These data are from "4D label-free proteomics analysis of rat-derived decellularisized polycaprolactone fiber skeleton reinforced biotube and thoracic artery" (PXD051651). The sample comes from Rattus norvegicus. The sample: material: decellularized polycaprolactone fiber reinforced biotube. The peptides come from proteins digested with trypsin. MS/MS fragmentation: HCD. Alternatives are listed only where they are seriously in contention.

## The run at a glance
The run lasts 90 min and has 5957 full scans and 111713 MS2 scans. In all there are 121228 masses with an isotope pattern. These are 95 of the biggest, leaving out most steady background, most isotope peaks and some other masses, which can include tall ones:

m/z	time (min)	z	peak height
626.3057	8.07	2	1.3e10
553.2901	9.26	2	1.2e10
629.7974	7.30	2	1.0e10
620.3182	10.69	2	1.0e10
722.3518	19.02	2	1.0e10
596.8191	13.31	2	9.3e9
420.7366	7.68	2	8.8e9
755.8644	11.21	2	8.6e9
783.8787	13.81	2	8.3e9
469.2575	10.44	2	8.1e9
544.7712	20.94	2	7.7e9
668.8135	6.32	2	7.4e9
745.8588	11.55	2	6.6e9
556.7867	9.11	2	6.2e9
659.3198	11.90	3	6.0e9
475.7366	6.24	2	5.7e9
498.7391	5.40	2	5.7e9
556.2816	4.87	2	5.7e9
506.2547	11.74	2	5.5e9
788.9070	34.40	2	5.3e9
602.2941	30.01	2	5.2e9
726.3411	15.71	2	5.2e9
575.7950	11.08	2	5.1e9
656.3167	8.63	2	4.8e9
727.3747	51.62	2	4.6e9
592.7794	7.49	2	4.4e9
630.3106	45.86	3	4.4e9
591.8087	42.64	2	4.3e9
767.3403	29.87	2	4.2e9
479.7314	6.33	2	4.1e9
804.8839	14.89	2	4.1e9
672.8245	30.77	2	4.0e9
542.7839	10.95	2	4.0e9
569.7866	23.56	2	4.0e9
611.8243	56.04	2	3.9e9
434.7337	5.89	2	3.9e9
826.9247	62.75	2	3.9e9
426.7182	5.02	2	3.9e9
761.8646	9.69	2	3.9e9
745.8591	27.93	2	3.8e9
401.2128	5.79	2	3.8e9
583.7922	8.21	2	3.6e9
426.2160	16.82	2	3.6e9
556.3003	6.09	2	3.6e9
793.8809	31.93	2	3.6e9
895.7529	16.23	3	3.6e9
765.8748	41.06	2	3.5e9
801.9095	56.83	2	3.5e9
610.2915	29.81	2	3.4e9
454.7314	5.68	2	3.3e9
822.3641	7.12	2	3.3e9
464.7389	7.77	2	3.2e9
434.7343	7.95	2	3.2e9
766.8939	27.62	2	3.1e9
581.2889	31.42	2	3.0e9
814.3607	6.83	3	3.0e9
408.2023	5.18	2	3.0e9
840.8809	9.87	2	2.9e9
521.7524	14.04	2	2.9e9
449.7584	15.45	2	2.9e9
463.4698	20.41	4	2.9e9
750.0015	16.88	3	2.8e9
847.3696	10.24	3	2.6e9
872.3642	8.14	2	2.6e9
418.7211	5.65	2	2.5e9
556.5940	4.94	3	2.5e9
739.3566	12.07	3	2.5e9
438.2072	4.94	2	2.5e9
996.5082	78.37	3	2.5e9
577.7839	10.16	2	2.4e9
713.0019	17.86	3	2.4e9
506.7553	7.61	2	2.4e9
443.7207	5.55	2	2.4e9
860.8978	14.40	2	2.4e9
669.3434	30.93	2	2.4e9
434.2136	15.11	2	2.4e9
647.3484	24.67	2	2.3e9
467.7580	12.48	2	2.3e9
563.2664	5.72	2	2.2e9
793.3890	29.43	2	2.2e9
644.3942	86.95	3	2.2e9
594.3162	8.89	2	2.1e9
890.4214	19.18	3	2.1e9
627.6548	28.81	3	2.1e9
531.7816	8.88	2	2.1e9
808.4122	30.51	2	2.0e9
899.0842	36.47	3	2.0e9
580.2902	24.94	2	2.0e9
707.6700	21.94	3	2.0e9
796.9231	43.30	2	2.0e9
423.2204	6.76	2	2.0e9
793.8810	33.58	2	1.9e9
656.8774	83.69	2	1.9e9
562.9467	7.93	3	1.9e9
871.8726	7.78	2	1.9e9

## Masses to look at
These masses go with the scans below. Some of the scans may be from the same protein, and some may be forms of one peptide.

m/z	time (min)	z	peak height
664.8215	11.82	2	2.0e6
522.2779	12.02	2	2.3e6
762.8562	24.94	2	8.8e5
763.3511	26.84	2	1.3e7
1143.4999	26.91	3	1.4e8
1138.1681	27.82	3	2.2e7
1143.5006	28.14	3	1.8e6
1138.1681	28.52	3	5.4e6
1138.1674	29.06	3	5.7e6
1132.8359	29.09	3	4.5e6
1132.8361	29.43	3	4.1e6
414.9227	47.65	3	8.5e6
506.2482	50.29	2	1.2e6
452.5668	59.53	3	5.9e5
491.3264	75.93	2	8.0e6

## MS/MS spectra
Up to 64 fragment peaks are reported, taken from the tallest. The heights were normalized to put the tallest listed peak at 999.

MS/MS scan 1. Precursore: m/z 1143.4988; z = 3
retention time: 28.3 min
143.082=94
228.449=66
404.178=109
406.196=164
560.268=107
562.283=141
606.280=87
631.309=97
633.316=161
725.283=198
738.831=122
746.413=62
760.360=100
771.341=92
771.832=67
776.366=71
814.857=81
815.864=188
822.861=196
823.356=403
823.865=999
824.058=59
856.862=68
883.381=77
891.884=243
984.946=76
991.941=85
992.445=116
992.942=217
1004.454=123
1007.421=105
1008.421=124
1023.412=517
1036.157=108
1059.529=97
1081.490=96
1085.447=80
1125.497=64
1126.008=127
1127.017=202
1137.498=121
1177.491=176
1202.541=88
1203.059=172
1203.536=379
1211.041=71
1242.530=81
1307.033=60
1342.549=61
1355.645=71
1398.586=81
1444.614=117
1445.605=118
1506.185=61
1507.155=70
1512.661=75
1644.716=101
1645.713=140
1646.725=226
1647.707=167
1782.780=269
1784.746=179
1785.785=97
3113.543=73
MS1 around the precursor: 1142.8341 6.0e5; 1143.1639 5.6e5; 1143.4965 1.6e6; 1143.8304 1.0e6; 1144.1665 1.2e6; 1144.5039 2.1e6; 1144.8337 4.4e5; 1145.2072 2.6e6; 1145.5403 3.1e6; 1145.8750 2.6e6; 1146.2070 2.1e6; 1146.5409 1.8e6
Proposed sequence: unidentified

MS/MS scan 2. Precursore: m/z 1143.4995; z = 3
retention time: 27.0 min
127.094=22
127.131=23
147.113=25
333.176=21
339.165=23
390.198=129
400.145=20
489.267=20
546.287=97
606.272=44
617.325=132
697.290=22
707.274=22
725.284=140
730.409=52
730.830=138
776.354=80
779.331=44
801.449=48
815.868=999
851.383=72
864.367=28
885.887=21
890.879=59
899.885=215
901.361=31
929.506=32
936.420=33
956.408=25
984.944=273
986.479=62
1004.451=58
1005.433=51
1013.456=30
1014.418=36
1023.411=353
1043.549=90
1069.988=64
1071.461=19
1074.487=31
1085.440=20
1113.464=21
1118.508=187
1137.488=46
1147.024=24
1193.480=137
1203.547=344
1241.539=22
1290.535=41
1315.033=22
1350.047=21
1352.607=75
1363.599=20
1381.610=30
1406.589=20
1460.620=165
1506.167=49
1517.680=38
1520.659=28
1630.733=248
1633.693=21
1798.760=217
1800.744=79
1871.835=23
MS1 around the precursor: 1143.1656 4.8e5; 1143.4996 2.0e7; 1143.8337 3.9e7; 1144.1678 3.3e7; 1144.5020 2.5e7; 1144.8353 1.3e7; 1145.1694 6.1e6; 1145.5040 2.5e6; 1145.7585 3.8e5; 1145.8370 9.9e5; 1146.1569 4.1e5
Proposed sequence: GSEGSP(ox)GHP(ox)GQP(ox)GPP(ox)GPP(ox)GAP(ox)GPC(cam)C(cam)GGGAAIAGVGGEK [medium]
Source protein: Collagen alpha-1(III) chain (Col3a1, P13941), if the peptide is right
Assigned peaks:
y1 147.113
y3 333.176
int PP(ox)GA 339.165
y4 390.198
b5-H2O 400.145
y5 489.267
y6 546.287
y7 617.325
a8 697.290
b8-H2O 707.274
b8 725.284
y8 730.409
y16++ 730.830
b17++ 779.331
y9 801.449
y18++ 815.868
y19++ 851.383
b19++ 864.367
b20-H2O++ 890.879
b20++ 899.885
y11 929.506
y21++ 936.420
b21++ 956.408
y22++ 984.944
y23-H2O++ 1004.451
y23++ 1013.456
b11 1023.411
y13 1043.549
y24++ 1069.988
b24++ 1113.464
y25++ 1118.508
precursor-H2O+++ 1137.488
y26++ 1147.024
b13 1193.480
y27++ 1203.547
b14 1290.535
b30++ 1350.047
y30++ 1352.607
y15 1363.599
b31++ 1406.589
y33++ 1506.167
y17 1517.680
y18 1630.733
b20 1798.760
y21 1871.835

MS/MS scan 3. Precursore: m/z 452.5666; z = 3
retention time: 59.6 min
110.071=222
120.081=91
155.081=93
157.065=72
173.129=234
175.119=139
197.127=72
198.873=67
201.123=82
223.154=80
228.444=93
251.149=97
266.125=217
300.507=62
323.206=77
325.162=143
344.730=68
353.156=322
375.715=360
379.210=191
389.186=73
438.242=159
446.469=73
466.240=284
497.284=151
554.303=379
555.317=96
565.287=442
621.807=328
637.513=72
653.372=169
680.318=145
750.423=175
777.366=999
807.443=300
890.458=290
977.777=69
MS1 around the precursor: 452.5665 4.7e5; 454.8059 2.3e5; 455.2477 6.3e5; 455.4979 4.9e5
Proposed sequence: LSGAHLPDWGFR [high]
Source protein: Protein O-mannosyl-transferase 1 (Pomt1, Q99PR0)
Assigned peaks:
Imm-H 110.071
Imm-F 120.081
a2 173.129
y1 175.119
b2 201.123
int HL-CO 223.154
int HL 251.149
int GAH 266.125
int SGAH 353.156
y3 379.210
y6++ 389.186
a5 438.242
b5 466.240
y4 565.287
y11++ 621.807
y5 680.318
y6 777.366
y7 890.458

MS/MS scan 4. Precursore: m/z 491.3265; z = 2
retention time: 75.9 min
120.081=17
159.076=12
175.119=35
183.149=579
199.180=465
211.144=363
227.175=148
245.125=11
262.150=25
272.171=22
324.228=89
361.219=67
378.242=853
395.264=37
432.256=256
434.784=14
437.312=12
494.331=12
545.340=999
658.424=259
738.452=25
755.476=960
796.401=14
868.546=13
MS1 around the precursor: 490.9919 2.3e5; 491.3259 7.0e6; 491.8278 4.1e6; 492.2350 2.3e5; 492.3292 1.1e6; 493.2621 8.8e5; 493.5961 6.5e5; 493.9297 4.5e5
Proposed sequence: LLPILAVSR [high]
Source protein: Equilibrative nucleoside transporter 3 (Slc29a3, Q80WK7)
Assigned peaks:
y1 175.119
int LP-CO 183.149
a2 199.180
int LP 211.144
b2 227.175
y2-NH3 245.125
y2 262.150
b3 324.228
y3 361.219
y7++ 378.242
int PILA 395.264
y4 432.256
y8++ 434.784
b4 437.312
int PILAV 494.331
y5 545.340
y6 658.424
y7-NH3 738.452
y7 755.476

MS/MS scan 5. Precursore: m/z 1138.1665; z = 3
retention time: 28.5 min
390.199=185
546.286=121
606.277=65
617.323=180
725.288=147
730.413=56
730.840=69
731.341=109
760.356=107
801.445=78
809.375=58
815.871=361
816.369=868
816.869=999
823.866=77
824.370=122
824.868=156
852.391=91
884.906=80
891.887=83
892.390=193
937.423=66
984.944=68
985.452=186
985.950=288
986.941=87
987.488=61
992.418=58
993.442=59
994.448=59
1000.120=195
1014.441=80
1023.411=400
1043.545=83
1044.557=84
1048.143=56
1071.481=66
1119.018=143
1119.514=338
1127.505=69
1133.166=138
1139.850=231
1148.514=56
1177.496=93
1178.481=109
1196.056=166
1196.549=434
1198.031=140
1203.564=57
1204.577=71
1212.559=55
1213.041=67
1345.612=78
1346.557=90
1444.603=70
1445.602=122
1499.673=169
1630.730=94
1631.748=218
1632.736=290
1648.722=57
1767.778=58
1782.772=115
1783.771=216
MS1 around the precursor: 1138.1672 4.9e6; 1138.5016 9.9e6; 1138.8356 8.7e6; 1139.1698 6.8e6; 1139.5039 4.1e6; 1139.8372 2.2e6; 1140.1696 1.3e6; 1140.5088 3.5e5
Proposed sequence: GSEGSP(ox)GHP(ox)GQPGPP(ox)GPP(ox)GAP(ox)GPC(cam)C(cam)GGGAAIAGVGGEK [very low]
Source protein: Collagen alpha-1(III) chain (Col3a1, P13941), if the peptide is right
Assigned peaks:
y4 390.199
y6 546.286
y7 617.323
b8 725.288
y8 730.413
y16++ 730.840
y16++ 13C 731.341
y9 801.445
y18++ 815.871
b20++ 891.887
y22++ 984.944
b11 1023.411
y13 1043.545
y13 13C 1044.557
b13 1177.496
y14 1203.564
y14 13C 1204.577
y15-H2O 1345.612
y15-NH3 1346.557
b16 1444.603
b16 13C 1445.602
y17-H2O 1499.673
y18 1630.730
b20 1782.772
b20 13C 1783.771

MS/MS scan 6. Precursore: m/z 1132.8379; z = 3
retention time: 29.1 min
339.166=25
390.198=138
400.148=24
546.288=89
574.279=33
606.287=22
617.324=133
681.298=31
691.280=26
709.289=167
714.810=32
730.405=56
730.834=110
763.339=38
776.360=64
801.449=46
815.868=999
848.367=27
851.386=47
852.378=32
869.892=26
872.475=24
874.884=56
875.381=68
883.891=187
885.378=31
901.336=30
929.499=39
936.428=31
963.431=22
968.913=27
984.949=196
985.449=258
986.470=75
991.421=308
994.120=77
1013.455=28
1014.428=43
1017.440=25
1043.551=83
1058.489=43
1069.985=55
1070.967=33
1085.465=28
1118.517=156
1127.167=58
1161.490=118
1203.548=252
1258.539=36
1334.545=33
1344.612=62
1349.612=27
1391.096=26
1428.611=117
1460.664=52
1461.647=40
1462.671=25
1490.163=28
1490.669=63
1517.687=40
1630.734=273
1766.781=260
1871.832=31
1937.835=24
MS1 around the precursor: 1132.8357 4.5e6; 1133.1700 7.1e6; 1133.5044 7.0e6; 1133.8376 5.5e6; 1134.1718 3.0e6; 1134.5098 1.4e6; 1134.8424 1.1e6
Proposed sequence: GSEGSPGHPGQP(ox)GPP(ox)GPP(ox)GAP(ox)GPC(cam)C(cam)GGGAAIAGVGGEK [medium]
Source protein: Collagen alpha-1(III) chain (Col3a1, P13941), if the peptide is right
Assigned peaks:
int PP(ox)GA 339.166
y4 390.198
b5-H2O 400.148
y6 546.288
y7 617.324
a8 681.298
b8-H2O 691.280
b8 709.289
b16++ 714.810
y8 730.405
y16++ 730.834
b17++ 763.339
y9 801.449
y18++ 815.868
b19++ 848.367
y19++ 851.386
y10 872.475
b20-H2O++ 874.884
b20-NH3++ 875.381
b20++ 883.891
y11 929.499
y21++ 936.428
a11 963.431
b22++ 968.913
y22++ 984.949
y22++ 13C 985.449
b11 991.421
y23++ 1013.455
b23++ 1017.440
y13 1043.551
y24++ 1069.985
y25++ 1118.517
precursor-NH3+++ 1127.167
b13 1161.490
y27++ 1203.548
b14 1258.539
y30++ 1344.612
b16 1428.611
y16 1460.664
y33++ 1490.163
y33++ 13C 1490.669
y17 1517.687
y18 1630.734
b20 1766.781
y21 1871.832

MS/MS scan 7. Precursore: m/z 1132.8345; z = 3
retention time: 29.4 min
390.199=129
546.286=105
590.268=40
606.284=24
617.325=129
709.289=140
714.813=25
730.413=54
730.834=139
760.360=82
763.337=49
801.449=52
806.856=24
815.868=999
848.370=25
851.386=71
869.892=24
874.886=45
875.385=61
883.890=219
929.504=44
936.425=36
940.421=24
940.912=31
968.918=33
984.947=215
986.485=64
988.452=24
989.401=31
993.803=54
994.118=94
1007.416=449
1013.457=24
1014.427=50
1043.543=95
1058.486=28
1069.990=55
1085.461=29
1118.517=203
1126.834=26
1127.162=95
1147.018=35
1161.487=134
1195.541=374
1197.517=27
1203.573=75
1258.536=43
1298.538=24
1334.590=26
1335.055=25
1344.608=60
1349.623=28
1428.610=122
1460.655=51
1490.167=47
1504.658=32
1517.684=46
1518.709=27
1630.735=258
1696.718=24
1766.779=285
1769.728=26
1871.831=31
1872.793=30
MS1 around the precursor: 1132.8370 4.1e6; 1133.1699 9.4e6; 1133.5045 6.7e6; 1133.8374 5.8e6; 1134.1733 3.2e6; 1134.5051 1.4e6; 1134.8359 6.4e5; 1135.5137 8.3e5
Proposed sequence: GSEGSPGHP(ox)GQPGPP(ox)GPP(ox)GAP(ox)GPC(cam)C(cam)GGGAAIAGVGGEK [medium]
Source protein: Collagen alpha-1(III) chain (Col3a1, P13941), if the peptide is right
Assigned peaks:
y4 390.199
y6 546.286
int PGHP(ox)GQ 590.268
y7 617.325
b8 709.289
b16++ 714.813
y8 730.413
y16++ 730.834
b17++ 763.337
y9 801.449
y18-H2O++ 806.856
y18++ 815.868
b19++ 848.370
y19++ 851.386
b20-H2O++ 874.886
b20-NH3++ 875.385
b20++ 883.890
y11 929.504
y21++ 936.425
b21++ 940.421
b22++ 968.918
y22++ 984.947
b11-H2O 989.401
b11 1007.416
y23++ 1013.457
y13 1043.543
y24++ 1069.990
y25++ 1118.517
precursor-H2O+++ 1126.834
precursor-NH3+++ 1127.162
y26++ 1147.018
b13 1161.487
y27++ 1195.541
y14 1203.573
b14 1258.536
b29++ 1298.538
y30++ 1344.608
b16 1428.610
y16 1460.655
y33++ 1490.167
y17 1517.684
y18 1630.735
b20 1766.779
y21 1871.831

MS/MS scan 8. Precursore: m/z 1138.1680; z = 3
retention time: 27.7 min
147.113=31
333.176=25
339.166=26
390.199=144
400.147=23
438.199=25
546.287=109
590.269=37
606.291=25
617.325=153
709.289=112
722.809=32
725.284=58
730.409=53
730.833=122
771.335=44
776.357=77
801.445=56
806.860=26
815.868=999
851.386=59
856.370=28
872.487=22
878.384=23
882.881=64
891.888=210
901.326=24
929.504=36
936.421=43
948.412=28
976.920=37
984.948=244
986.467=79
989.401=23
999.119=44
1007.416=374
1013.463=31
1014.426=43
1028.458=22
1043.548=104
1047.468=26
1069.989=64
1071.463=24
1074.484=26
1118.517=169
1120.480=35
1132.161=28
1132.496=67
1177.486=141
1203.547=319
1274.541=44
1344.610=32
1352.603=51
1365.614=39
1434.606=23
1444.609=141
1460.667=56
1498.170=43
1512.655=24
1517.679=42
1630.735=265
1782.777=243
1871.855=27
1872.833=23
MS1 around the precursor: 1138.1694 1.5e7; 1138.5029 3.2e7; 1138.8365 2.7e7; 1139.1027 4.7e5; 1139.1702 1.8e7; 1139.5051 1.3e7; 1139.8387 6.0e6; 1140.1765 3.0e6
Proposed sequence: GSEGSP(ox)GHPGQP(ox)GPP(ox)GPP(ox)GAP(ox)GPC(cam)C(cam)GGGAAIAGVGGEK [very low]; or GSEGSPGHP(ox)GQP(ox)GPP(ox)GPP(ox)GAP(ox)GPC(cam)C(cam)GGGAAIAGVGGEK [very low]
The fragments leave the site open.
Source protein: Collagen alpha-1(III) chain (Col3a1, P13941), if the peptide is right
Assigned peaks, assuming the first:
y1 147.113
y3 333.176
int PP(ox)GA 339.166
y4 390.199
b5-H2O 400.147
int P(ox)GPP(ox)G 438.199
y6 546.287
int P(ox)GHPGQ 590.269
y7 617.325
b16++ 722.809
b8 725.284
y8 730.409
y16++ 730.833
b17++ 771.335
y9 801.445
y18-H2O++ 806.860
y18++ 815.868
y19++ 851.386
b19++ 856.370
y10 872.487
b20-H2O++ 882.881
b20++ 891.888
y11 929.504
y21++ 936.421
b21++ 948.412
b22++ 976.920
y22++ 984.948
b11-H2O 989.401
b11 1007.416
y23++ 1013.463
y13 1043.548
y24++ 1069.989
y25++ 1118.517
precursor-H2O+++ 1132.161
precursor-NH3+++ 1132.496
b13 1177.486
y27++ 1203.547
b14 1274.541
y30++ 1344.610
b16 1444.609
y16 1460.667
y33++ 1498.170
y17 1517.679
y18 1630.735
b20 1782.777
y21 1871.855

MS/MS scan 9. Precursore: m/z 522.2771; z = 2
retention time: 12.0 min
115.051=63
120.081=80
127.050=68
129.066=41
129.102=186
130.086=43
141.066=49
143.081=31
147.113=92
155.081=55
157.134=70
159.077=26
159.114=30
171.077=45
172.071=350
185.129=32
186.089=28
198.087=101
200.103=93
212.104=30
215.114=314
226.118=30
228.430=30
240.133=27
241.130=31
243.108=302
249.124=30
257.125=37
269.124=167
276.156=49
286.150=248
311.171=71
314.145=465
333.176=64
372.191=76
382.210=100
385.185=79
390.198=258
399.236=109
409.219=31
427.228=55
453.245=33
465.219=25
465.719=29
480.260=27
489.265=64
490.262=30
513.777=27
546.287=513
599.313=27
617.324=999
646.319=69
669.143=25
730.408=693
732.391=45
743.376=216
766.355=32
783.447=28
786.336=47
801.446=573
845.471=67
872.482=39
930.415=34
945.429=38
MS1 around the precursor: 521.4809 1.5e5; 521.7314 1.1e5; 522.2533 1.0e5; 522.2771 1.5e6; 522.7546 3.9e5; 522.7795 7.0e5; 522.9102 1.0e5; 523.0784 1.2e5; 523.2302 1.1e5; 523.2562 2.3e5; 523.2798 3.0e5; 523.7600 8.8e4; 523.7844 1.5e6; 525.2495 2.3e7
Proposed sequence: GGGAAIAGVGGEK [high]
Source protein: Collagen alpha-1(III) chain (Col3a1, P13941)
Assigned peaks:
b2 115.051
int GA 129.066
y1-H2O 129.102
y1-NH3 130.086
int AA 143.081
y1 147.113
int AI-CO 157.134
b3 172.071
int AI 185.129
int GGA 186.089
int GAA 200.103
a4 215.114
b4 243.108
int GGAA 257.125
y2 276.156
a5 286.150
b5 314.145
y3 333.176
y4-H2O 372.191
y4 390.198
a6 399.236
b6-H2O 409.219
b6 427.228
b7-H2O 480.260
y5 489.265
y6 546.287
y7-H2O 599.313
y7 617.324
y8 730.408
y9 801.446
y10 872.482

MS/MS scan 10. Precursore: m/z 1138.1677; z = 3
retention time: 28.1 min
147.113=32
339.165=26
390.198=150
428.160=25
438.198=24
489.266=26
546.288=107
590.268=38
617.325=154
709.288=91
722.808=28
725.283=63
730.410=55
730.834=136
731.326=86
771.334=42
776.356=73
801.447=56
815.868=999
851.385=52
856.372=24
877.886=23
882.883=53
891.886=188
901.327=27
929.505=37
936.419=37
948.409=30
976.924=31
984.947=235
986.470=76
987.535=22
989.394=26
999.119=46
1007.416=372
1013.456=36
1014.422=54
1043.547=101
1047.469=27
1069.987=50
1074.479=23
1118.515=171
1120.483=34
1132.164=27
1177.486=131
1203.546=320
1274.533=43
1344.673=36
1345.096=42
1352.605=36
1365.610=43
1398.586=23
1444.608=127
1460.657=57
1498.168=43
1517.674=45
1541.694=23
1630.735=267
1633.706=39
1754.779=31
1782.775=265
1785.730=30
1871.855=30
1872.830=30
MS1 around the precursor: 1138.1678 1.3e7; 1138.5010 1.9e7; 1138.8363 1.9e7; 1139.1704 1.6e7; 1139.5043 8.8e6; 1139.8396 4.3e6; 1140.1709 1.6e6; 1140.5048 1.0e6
Against scan 9, this peptide measures about 2368.94 Da heavier. Recurring here: that scan's y1, y4, y5, y6, y7, y8 and y9.
Proposed sequence: GSEGSPGHP(ox)GQP(ox)GPP(ox)GPP(ox)GAP(ox)GPC(cam)C(cam)GGGAAIAGVGGEK [low]; or GSEGSP(ox)GHPGQP(ox)GPP(ox)GPP(ox)GAP(ox)GPC(cam)C(cam)GGGAAIAGVGGEK [very low]
The fragments leave the site open.
Source protein: Collagen alpha-1(III) chain (Col3a1, P13941), if the peptide is right
Assigned peaks, assuming the first:
y1 147.113
int PP(ox)GA 339.165
y4 390.198
int P(ox)GPC(cam) 428.160
int P(ox)GPP(ox)G 438.198
y5 489.266
y6 546.288
int PGHP(ox)GQ 590.268
y7 617.325
b8 709.288
b16++ 722.808
y8 730.410
y16++ 730.834
b17++ 771.334
y9 801.447
y18++ 815.868
y19++ 851.385
b19++ 856.372
b20-H2O++ 882.883
b20++ 891.886
y11 929.505
y21++ 936.419
b21++ 948.409
b22++ 976.924
y22++ 984.947
b11-H2O 989.394
b11 1007.416
y23++ 1013.456
y13 1043.547
y24++ 1069.987
y25++ 1118.515
precursor-H2O+++ 1132.164
b13 1177.486
y27++ 1203.546
b14 1274.533
y30++ 1352.605
b31++ 1398.586
b16 1444.608
y16 1460.657
y33++ 1498.168
y17 1517.674
y34++ 1541.694
y18 1630.735
b37++ 1633.706
a20 1754.779
b20 1782.775
y21 1871.855

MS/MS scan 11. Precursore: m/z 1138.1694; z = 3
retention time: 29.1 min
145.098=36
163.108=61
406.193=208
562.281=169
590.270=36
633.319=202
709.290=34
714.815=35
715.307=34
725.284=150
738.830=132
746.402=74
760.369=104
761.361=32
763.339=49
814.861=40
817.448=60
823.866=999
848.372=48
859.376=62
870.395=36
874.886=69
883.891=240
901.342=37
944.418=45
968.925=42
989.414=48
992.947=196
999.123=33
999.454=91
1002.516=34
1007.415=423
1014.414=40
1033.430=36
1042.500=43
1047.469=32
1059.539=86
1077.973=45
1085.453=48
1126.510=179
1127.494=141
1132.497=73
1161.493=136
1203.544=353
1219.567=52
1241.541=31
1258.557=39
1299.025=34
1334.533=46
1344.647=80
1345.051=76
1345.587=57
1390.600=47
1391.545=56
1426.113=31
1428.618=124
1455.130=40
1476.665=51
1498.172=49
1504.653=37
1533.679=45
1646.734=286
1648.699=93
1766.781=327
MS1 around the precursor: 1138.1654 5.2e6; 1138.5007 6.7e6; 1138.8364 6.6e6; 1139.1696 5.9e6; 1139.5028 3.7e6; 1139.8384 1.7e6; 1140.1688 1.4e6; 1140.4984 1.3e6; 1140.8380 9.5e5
Proposed sequence: no confident match

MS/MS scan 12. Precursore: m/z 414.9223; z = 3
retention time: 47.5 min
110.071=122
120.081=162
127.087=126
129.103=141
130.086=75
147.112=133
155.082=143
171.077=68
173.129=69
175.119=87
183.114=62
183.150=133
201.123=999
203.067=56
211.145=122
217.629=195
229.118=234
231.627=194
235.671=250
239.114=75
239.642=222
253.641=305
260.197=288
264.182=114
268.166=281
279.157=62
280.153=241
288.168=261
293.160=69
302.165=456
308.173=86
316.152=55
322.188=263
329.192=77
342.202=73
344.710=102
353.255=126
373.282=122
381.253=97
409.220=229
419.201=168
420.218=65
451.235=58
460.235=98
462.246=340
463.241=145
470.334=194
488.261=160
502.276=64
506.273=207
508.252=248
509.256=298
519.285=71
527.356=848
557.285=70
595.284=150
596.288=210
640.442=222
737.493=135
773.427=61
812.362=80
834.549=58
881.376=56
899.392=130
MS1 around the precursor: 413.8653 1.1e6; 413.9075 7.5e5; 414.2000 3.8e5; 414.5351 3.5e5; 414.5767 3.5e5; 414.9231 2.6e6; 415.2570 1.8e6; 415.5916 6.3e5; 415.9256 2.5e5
Proposed sequence: AVHTPPLGPILK [high]
Source protein: Equilibrative nucleoside transporter 3 (Slc29a3, Q80WK7)
Assigned peaks:
Imm-H 110.071
y1-H2O 129.103
y1-NH3 130.086
y1 147.112
y4++ 235.671
b5++ 253.641
y2 260.197
y5++ 264.182
int PLG 268.166
b6-H2O++ 293.160
b6++ 302.165
b3 308.173
y3 373.282
int LGPI 381.253
b4 409.220
y4 470.334
b5-H2O 488.261
b5 506.273
y5 527.356
y6 640.442
y7 737.493
b8 773.427
y8 834.549

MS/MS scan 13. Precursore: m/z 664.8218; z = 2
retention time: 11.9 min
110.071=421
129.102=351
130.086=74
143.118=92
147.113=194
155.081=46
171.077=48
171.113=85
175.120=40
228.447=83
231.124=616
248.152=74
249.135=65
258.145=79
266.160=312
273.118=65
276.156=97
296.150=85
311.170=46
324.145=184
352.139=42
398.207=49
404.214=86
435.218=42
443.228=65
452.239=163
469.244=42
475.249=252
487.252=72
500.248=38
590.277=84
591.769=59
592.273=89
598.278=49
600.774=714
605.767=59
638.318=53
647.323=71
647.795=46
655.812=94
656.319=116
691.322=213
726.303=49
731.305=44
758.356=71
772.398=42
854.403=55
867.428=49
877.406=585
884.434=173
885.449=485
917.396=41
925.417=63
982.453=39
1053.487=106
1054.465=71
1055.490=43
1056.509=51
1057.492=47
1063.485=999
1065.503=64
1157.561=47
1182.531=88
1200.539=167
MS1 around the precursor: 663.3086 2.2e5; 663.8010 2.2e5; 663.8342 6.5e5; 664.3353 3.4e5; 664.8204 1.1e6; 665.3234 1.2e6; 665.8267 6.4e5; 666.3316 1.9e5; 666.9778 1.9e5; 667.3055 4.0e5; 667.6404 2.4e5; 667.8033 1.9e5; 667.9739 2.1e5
Proposed sequence: KHWWTDAGAEK [high]
Source protein: Collagen alpha-1(III) chain (Col3a1, P13941)
Assigned peaks:
Imm-H 110.071
y1-H2O 129.102
y1-NH3 130.086
y1 147.113
b2-H2O 248.152
b2-NH3 249.135
y2-H2O 258.145
b2 266.160
y2 276.156
int HW-CO 296.150
int HW 324.145
y4 404.214
b3-NH3 435.218
b3 452.239
y5 475.249
y6 590.277
b10++ 591.769
y10++ 600.774
b4 638.318
precursor-H2O++ 655.812
precursor-H2O++ 13C 656.319
y7 691.322
y8 877.406
b8 982.453
b9 1053.487
y9 1063.485
b10 1182.531
y10 1200.539

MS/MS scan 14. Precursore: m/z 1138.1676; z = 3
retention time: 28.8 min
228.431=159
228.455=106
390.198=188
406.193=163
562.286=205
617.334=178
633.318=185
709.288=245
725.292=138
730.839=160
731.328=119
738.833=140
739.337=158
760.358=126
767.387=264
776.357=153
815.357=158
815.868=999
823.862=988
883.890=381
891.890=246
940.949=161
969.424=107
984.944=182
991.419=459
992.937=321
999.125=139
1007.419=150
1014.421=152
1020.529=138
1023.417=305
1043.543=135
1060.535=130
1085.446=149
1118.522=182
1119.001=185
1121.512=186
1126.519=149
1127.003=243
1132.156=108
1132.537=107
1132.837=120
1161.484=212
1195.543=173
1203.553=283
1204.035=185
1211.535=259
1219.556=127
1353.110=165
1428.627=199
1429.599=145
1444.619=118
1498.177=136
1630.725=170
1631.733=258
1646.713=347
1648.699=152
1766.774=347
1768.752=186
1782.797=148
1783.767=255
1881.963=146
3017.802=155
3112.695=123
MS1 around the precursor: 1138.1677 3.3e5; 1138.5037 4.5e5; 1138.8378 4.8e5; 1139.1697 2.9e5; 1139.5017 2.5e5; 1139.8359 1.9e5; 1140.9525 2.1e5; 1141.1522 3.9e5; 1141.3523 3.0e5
Proposed sequence: GSEGSPGHPGQP(ox)GP(ox)P(ox)GPPGAP(ox)GP(ox)C(cam)C(cam)GGGAAIAGVGGEK [very low]; or GSEGSPGHPGQP(ox)GPP(ox)GP(ox)PGAP(ox)GP(ox)C(cam)C(cam)GGGAAIAGVGGEK [very low]; or GSEGSPGHPGQP(ox)GP(ox)PGPP(ox)GAP(ox)GP(ox)C(cam)C(cam)GGGAAIAGVGGEK [very low]
The fragments leave the site open.
Source protein: Collagen alpha-1(III) chain (Col3a1, P13941), if the peptide is right
Assigned peaks, assuming the first:
y4 390.198
y7 617.334
b8 709.288
y16++ 738.833
y16++ 13C 739.337
y18-NH3++ 815.357
y18++ 823.862
b20++ 883.890
y22++ 984.944
b11 991.419
y13 1043.543
y25++ 1126.519
precursor-H2O+++ 1132.156
b13 1161.484
y27++ 1211.535
b16 1444.619
y33++ 1498.177
y18 1646.713
b20 1766.774

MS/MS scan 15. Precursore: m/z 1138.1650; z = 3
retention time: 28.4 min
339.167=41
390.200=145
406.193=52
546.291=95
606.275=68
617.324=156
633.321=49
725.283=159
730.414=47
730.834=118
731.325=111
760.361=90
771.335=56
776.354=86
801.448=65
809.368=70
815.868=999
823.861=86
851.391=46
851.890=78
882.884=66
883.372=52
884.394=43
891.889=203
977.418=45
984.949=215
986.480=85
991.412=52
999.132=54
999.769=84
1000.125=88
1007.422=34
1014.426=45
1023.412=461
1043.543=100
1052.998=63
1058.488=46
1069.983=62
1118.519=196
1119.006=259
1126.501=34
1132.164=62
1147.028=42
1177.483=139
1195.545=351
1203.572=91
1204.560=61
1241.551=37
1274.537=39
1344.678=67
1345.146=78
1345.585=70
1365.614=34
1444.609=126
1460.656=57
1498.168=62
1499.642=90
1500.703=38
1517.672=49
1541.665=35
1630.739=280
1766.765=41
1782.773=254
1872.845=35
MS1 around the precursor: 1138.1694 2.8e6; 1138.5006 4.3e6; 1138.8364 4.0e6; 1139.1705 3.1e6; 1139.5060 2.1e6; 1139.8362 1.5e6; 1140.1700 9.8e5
Relative to scan 9, the neutral mass is about 2368.93 Da heavier. Shared peaks include scan 9's y4, y6, y7, y8 and y9.
Proposed sequence: GSEGSP(ox)GHP(ox)GQPGPP(ox)GPP(ox)GAP(ox)GPC(cam)C(cam)GGGAAIAGVGGEK [medium]
Source protein: Collagen alpha-1(III) chain (Col3a1, P13941), if the peptide is right
Assigned peaks:
int PP(ox)GA 339.167
y4 390.200
y6 546.291
y7 617.324
b8 725.283
y8 730.414
y16++ 730.834
b17++ 771.335
y9 801.448
y18++ 815.868
y19++ 851.391
y19++ 13C 851.890
b20-H2O++ 882.884
b20-NH3++ 883.372
b20++ 891.889
y22++ 984.949
b11 1023.412
y13 1043.543
y24++ 1069.983
y25++ 1118.519
precursor-H2O+++ 1132.164
y26++ 1147.028
b13 1177.483
y27++ 1195.545
y14 1203.572
b14 1274.537
y15-H2O 1345.585
b16 1444.609
y16 1460.656
y33++ 1498.168
y17 1517.672
b17 1541.665
y18 1630.739
b20 1782.773

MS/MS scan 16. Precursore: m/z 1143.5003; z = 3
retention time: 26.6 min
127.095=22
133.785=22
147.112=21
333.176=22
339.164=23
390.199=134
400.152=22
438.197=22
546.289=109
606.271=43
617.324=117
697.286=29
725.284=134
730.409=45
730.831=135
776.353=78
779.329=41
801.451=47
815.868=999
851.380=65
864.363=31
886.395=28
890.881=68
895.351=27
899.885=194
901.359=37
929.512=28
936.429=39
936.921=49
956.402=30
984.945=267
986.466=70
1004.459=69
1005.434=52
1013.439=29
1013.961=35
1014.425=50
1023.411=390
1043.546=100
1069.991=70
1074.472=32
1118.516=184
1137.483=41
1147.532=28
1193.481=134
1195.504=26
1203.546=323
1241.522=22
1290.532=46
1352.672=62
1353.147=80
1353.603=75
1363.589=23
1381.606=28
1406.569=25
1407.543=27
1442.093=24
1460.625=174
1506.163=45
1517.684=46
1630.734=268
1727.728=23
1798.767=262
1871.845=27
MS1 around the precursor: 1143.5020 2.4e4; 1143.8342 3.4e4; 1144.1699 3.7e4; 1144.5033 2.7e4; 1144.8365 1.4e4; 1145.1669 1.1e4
Relative to scan 9, the neutral mass is about 2384.94 Da heavier. Recurring here: scan 9's y1, y3, y4, y6, y7, y8 and y9.
Proposed sequence: GSEGSP(ox)GHP(ox)GQP(ox)GPP(ox)GPP(ox)GAP(ox)GPC(cam)C(cam)GGGAAIAGVGGEK [medium]
Source protein: Collagen alpha-1(III) chain (Col3a1, P13941), if the peptide is right
Assigned peaks:
y1 147.112
y3 333.176
int PP(ox)GA 339.164
y4 390.199
b5-H2O 400.152
int P(ox)GPP(ox)G 438.197
y6 546.289
y7 617.324
a8 697.286
b8 725.284
y8 730.409
y16++ 730.831
b17++ 779.329
y9 801.451
y18++ 815.868
y19++ 851.380
b19++ 864.363
b20-H2O++ 890.881
b10 895.351
b20++ 899.885
y11 929.512
y21++ 936.429
b21++ 956.402
y22++ 984.945
y23-H2O++ 1004.459
b11 1023.411
y13 1043.546
y24++ 1069.991
y25++ 1118.516
precursor-H2O+++ 1137.483
b13 1193.481
y27++ 1203.546
b14 1290.532
y15 1363.589
b31++ 1406.569
b32++ 1442.093
b16 1460.625
y33++ 1506.163
y17 1517.684
y18 1630.734
b19 1727.728
b20 1798.767
y21 1871.845

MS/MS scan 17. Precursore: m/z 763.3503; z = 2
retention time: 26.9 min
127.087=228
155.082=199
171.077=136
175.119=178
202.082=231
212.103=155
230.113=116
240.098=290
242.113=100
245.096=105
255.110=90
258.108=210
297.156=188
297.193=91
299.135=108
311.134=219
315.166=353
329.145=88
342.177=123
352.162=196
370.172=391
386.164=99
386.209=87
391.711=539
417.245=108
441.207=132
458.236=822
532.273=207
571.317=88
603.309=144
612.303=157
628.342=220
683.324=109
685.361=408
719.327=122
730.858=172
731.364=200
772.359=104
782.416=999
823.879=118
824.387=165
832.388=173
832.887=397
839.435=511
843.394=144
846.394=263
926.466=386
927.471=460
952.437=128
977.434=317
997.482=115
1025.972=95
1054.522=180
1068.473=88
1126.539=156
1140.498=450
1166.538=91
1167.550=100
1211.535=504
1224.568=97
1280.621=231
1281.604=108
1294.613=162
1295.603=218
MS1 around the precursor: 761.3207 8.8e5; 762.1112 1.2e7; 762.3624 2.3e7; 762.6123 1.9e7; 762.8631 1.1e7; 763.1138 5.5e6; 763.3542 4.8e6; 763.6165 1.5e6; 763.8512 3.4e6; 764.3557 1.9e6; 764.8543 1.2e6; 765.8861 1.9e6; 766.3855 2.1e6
Proposed sequence: NSIAYMDQAN(deam)GNVK [high]
Source protein: Collagen alpha-1(III) chain (Col3a1, P13941)
Assigned peaks:
b2 202.082
b3-H2O 297.156
b3 315.166
int N(deam)GNV 386.164
y4 417.245
y5 532.273
y6 603.309
y7 731.364
y8 846.394
y9 977.434
y10 1140.498
y11 1211.535

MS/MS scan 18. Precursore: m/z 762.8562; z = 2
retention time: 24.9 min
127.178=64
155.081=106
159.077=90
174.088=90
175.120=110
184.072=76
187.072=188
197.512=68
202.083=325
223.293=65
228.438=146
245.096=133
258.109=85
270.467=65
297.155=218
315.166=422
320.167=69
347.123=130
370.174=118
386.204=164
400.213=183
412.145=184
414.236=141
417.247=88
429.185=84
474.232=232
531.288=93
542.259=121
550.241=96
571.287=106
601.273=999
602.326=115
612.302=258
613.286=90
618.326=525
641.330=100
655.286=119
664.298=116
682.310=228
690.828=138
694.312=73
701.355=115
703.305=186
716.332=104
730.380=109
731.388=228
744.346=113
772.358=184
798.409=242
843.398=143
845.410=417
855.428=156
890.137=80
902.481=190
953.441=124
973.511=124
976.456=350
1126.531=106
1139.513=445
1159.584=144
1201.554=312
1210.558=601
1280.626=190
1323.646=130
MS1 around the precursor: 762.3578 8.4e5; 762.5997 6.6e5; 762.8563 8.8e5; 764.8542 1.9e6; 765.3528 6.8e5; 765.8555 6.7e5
Compared with scan 17, the neutral mass is about 0.99 Da lighter. Shared peaks include scan 17's b2, b3 and y4. Shifted by that mass: scan 17's y5 to 531.288, y6 to 602.326, y7 to 730.380, y8 to 845.410, y9 to 976.456.
Proposed sequence: NSIAYMDQANGNVK [high]
Source protein: Collagen alpha-1(III) chain (Col3a1, P13941)
Assigned peaks:
a2 174.088
b2-H2O 184.072
b2 202.083
b3-H2O 297.155
b3 315.166
b4 386.204
y4-NH3 400.213
y4 417.247
y5 531.288
y6 602.326
y7 730.380
y8 845.410
y9 976.456
y10 1139.513
y11 1210.558
y12 1323.646

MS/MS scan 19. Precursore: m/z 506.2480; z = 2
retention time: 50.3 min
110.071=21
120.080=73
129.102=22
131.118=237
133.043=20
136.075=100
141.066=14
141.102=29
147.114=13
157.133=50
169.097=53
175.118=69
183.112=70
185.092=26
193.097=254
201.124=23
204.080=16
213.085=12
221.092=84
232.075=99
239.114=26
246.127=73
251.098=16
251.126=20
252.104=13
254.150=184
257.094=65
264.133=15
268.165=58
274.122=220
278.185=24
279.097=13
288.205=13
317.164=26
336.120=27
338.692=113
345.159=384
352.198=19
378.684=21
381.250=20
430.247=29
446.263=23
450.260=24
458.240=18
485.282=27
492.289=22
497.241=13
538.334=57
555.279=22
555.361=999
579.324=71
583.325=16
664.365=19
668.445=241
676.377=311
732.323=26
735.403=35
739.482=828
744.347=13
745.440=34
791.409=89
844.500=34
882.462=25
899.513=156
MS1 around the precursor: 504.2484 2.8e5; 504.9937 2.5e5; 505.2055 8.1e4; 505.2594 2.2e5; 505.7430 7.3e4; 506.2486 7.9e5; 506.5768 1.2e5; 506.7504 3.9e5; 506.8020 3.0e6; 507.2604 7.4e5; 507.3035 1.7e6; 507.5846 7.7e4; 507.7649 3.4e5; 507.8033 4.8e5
Proposed sequence: GYDPSGLFR [high]
Source protein: Tensin 1 (Tns1, A0A8I6A656)
Assigned peaks:
Imm-F 120.080
Imm-Y 136.075
y1 175.118
a2 193.097
b2 221.092
b3 336.120
y6++ 338.692
y4 492.289
precursor-H2O++ 497.241
y5 579.324
y6 676.377
y7 791.409

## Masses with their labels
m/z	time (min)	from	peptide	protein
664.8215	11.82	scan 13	KHWWTDAGAEK	Col3a1
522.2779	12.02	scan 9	GGGAAIAGVGGEK	Col3a1
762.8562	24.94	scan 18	NSIAYMDQANGNVK	Col3a1
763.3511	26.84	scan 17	NSIAYMDQAN(deam)GNVK	Col3a1
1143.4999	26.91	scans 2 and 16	GSEGSP(ox)GHP(ox)GQP(ox)GPP(ox)GPP(ox)GAP(ox)GPC(cam)C(cam)GGGAAIAGVGGEK (uncertain)	Col3a1, if the peptide is right
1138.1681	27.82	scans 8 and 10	GSEGSPGHP(ox)GQP(ox)GPP(ox)GPP(ox)GAP(ox)GPC(cam)C(cam)GGGAAIAGVGGEK (uncertain)	Col3a1, if the peptide is right
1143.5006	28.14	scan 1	not assigned	-
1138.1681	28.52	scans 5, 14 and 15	GSEGSP(ox)GHP(ox)GQPGPP(ox)GPP(ox)GAP(ox)GPC(cam)C(cam)GGGAAIAGVGGEK (uncertain)	Col3a1, if the peptide is right
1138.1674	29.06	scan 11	not assigned	-
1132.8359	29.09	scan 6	GSEGSPGHPGQP(ox)GPP(ox)GPP(ox)GAP(ox)GPC(cam)C(cam)GGGAAIAGVGGEK (uncertain)	Col3a1, if the peptide is right
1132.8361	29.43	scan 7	GSEGSPGHP(ox)GQPGPP(ox)GPP(ox)GAP(ox)GPC(cam)C(cam)GGGAAIAGVGGEK (uncertain)	Col3a1, if the peptide is right
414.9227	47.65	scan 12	AVHTPPLGPILK	Slc29a3
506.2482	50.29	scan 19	GYDPSGLFR	Tns1
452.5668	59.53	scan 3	LSGAHLPDWGFR	Pomt1
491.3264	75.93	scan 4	LLPILAVSR	Slc29a3

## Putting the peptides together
- Scans 4 and 12: 2 peptides of Equilibrative nucleoside transporter 3 (Slc29a3, Q80WK7). These scans cover residues 292-303 and 378-386 of its 475 residues.
- Scans 9, 13, 17 and 18: 3 peptides of Collagen alpha-1(III) chain (Col3a1, P13941). These scans cover residues 1197-1209, 1310-1320 and 1371-1384 of its 1463 residues. Scans 2, 5, 6, 7, 8, 10, 14, 15 and 16 may belong here too.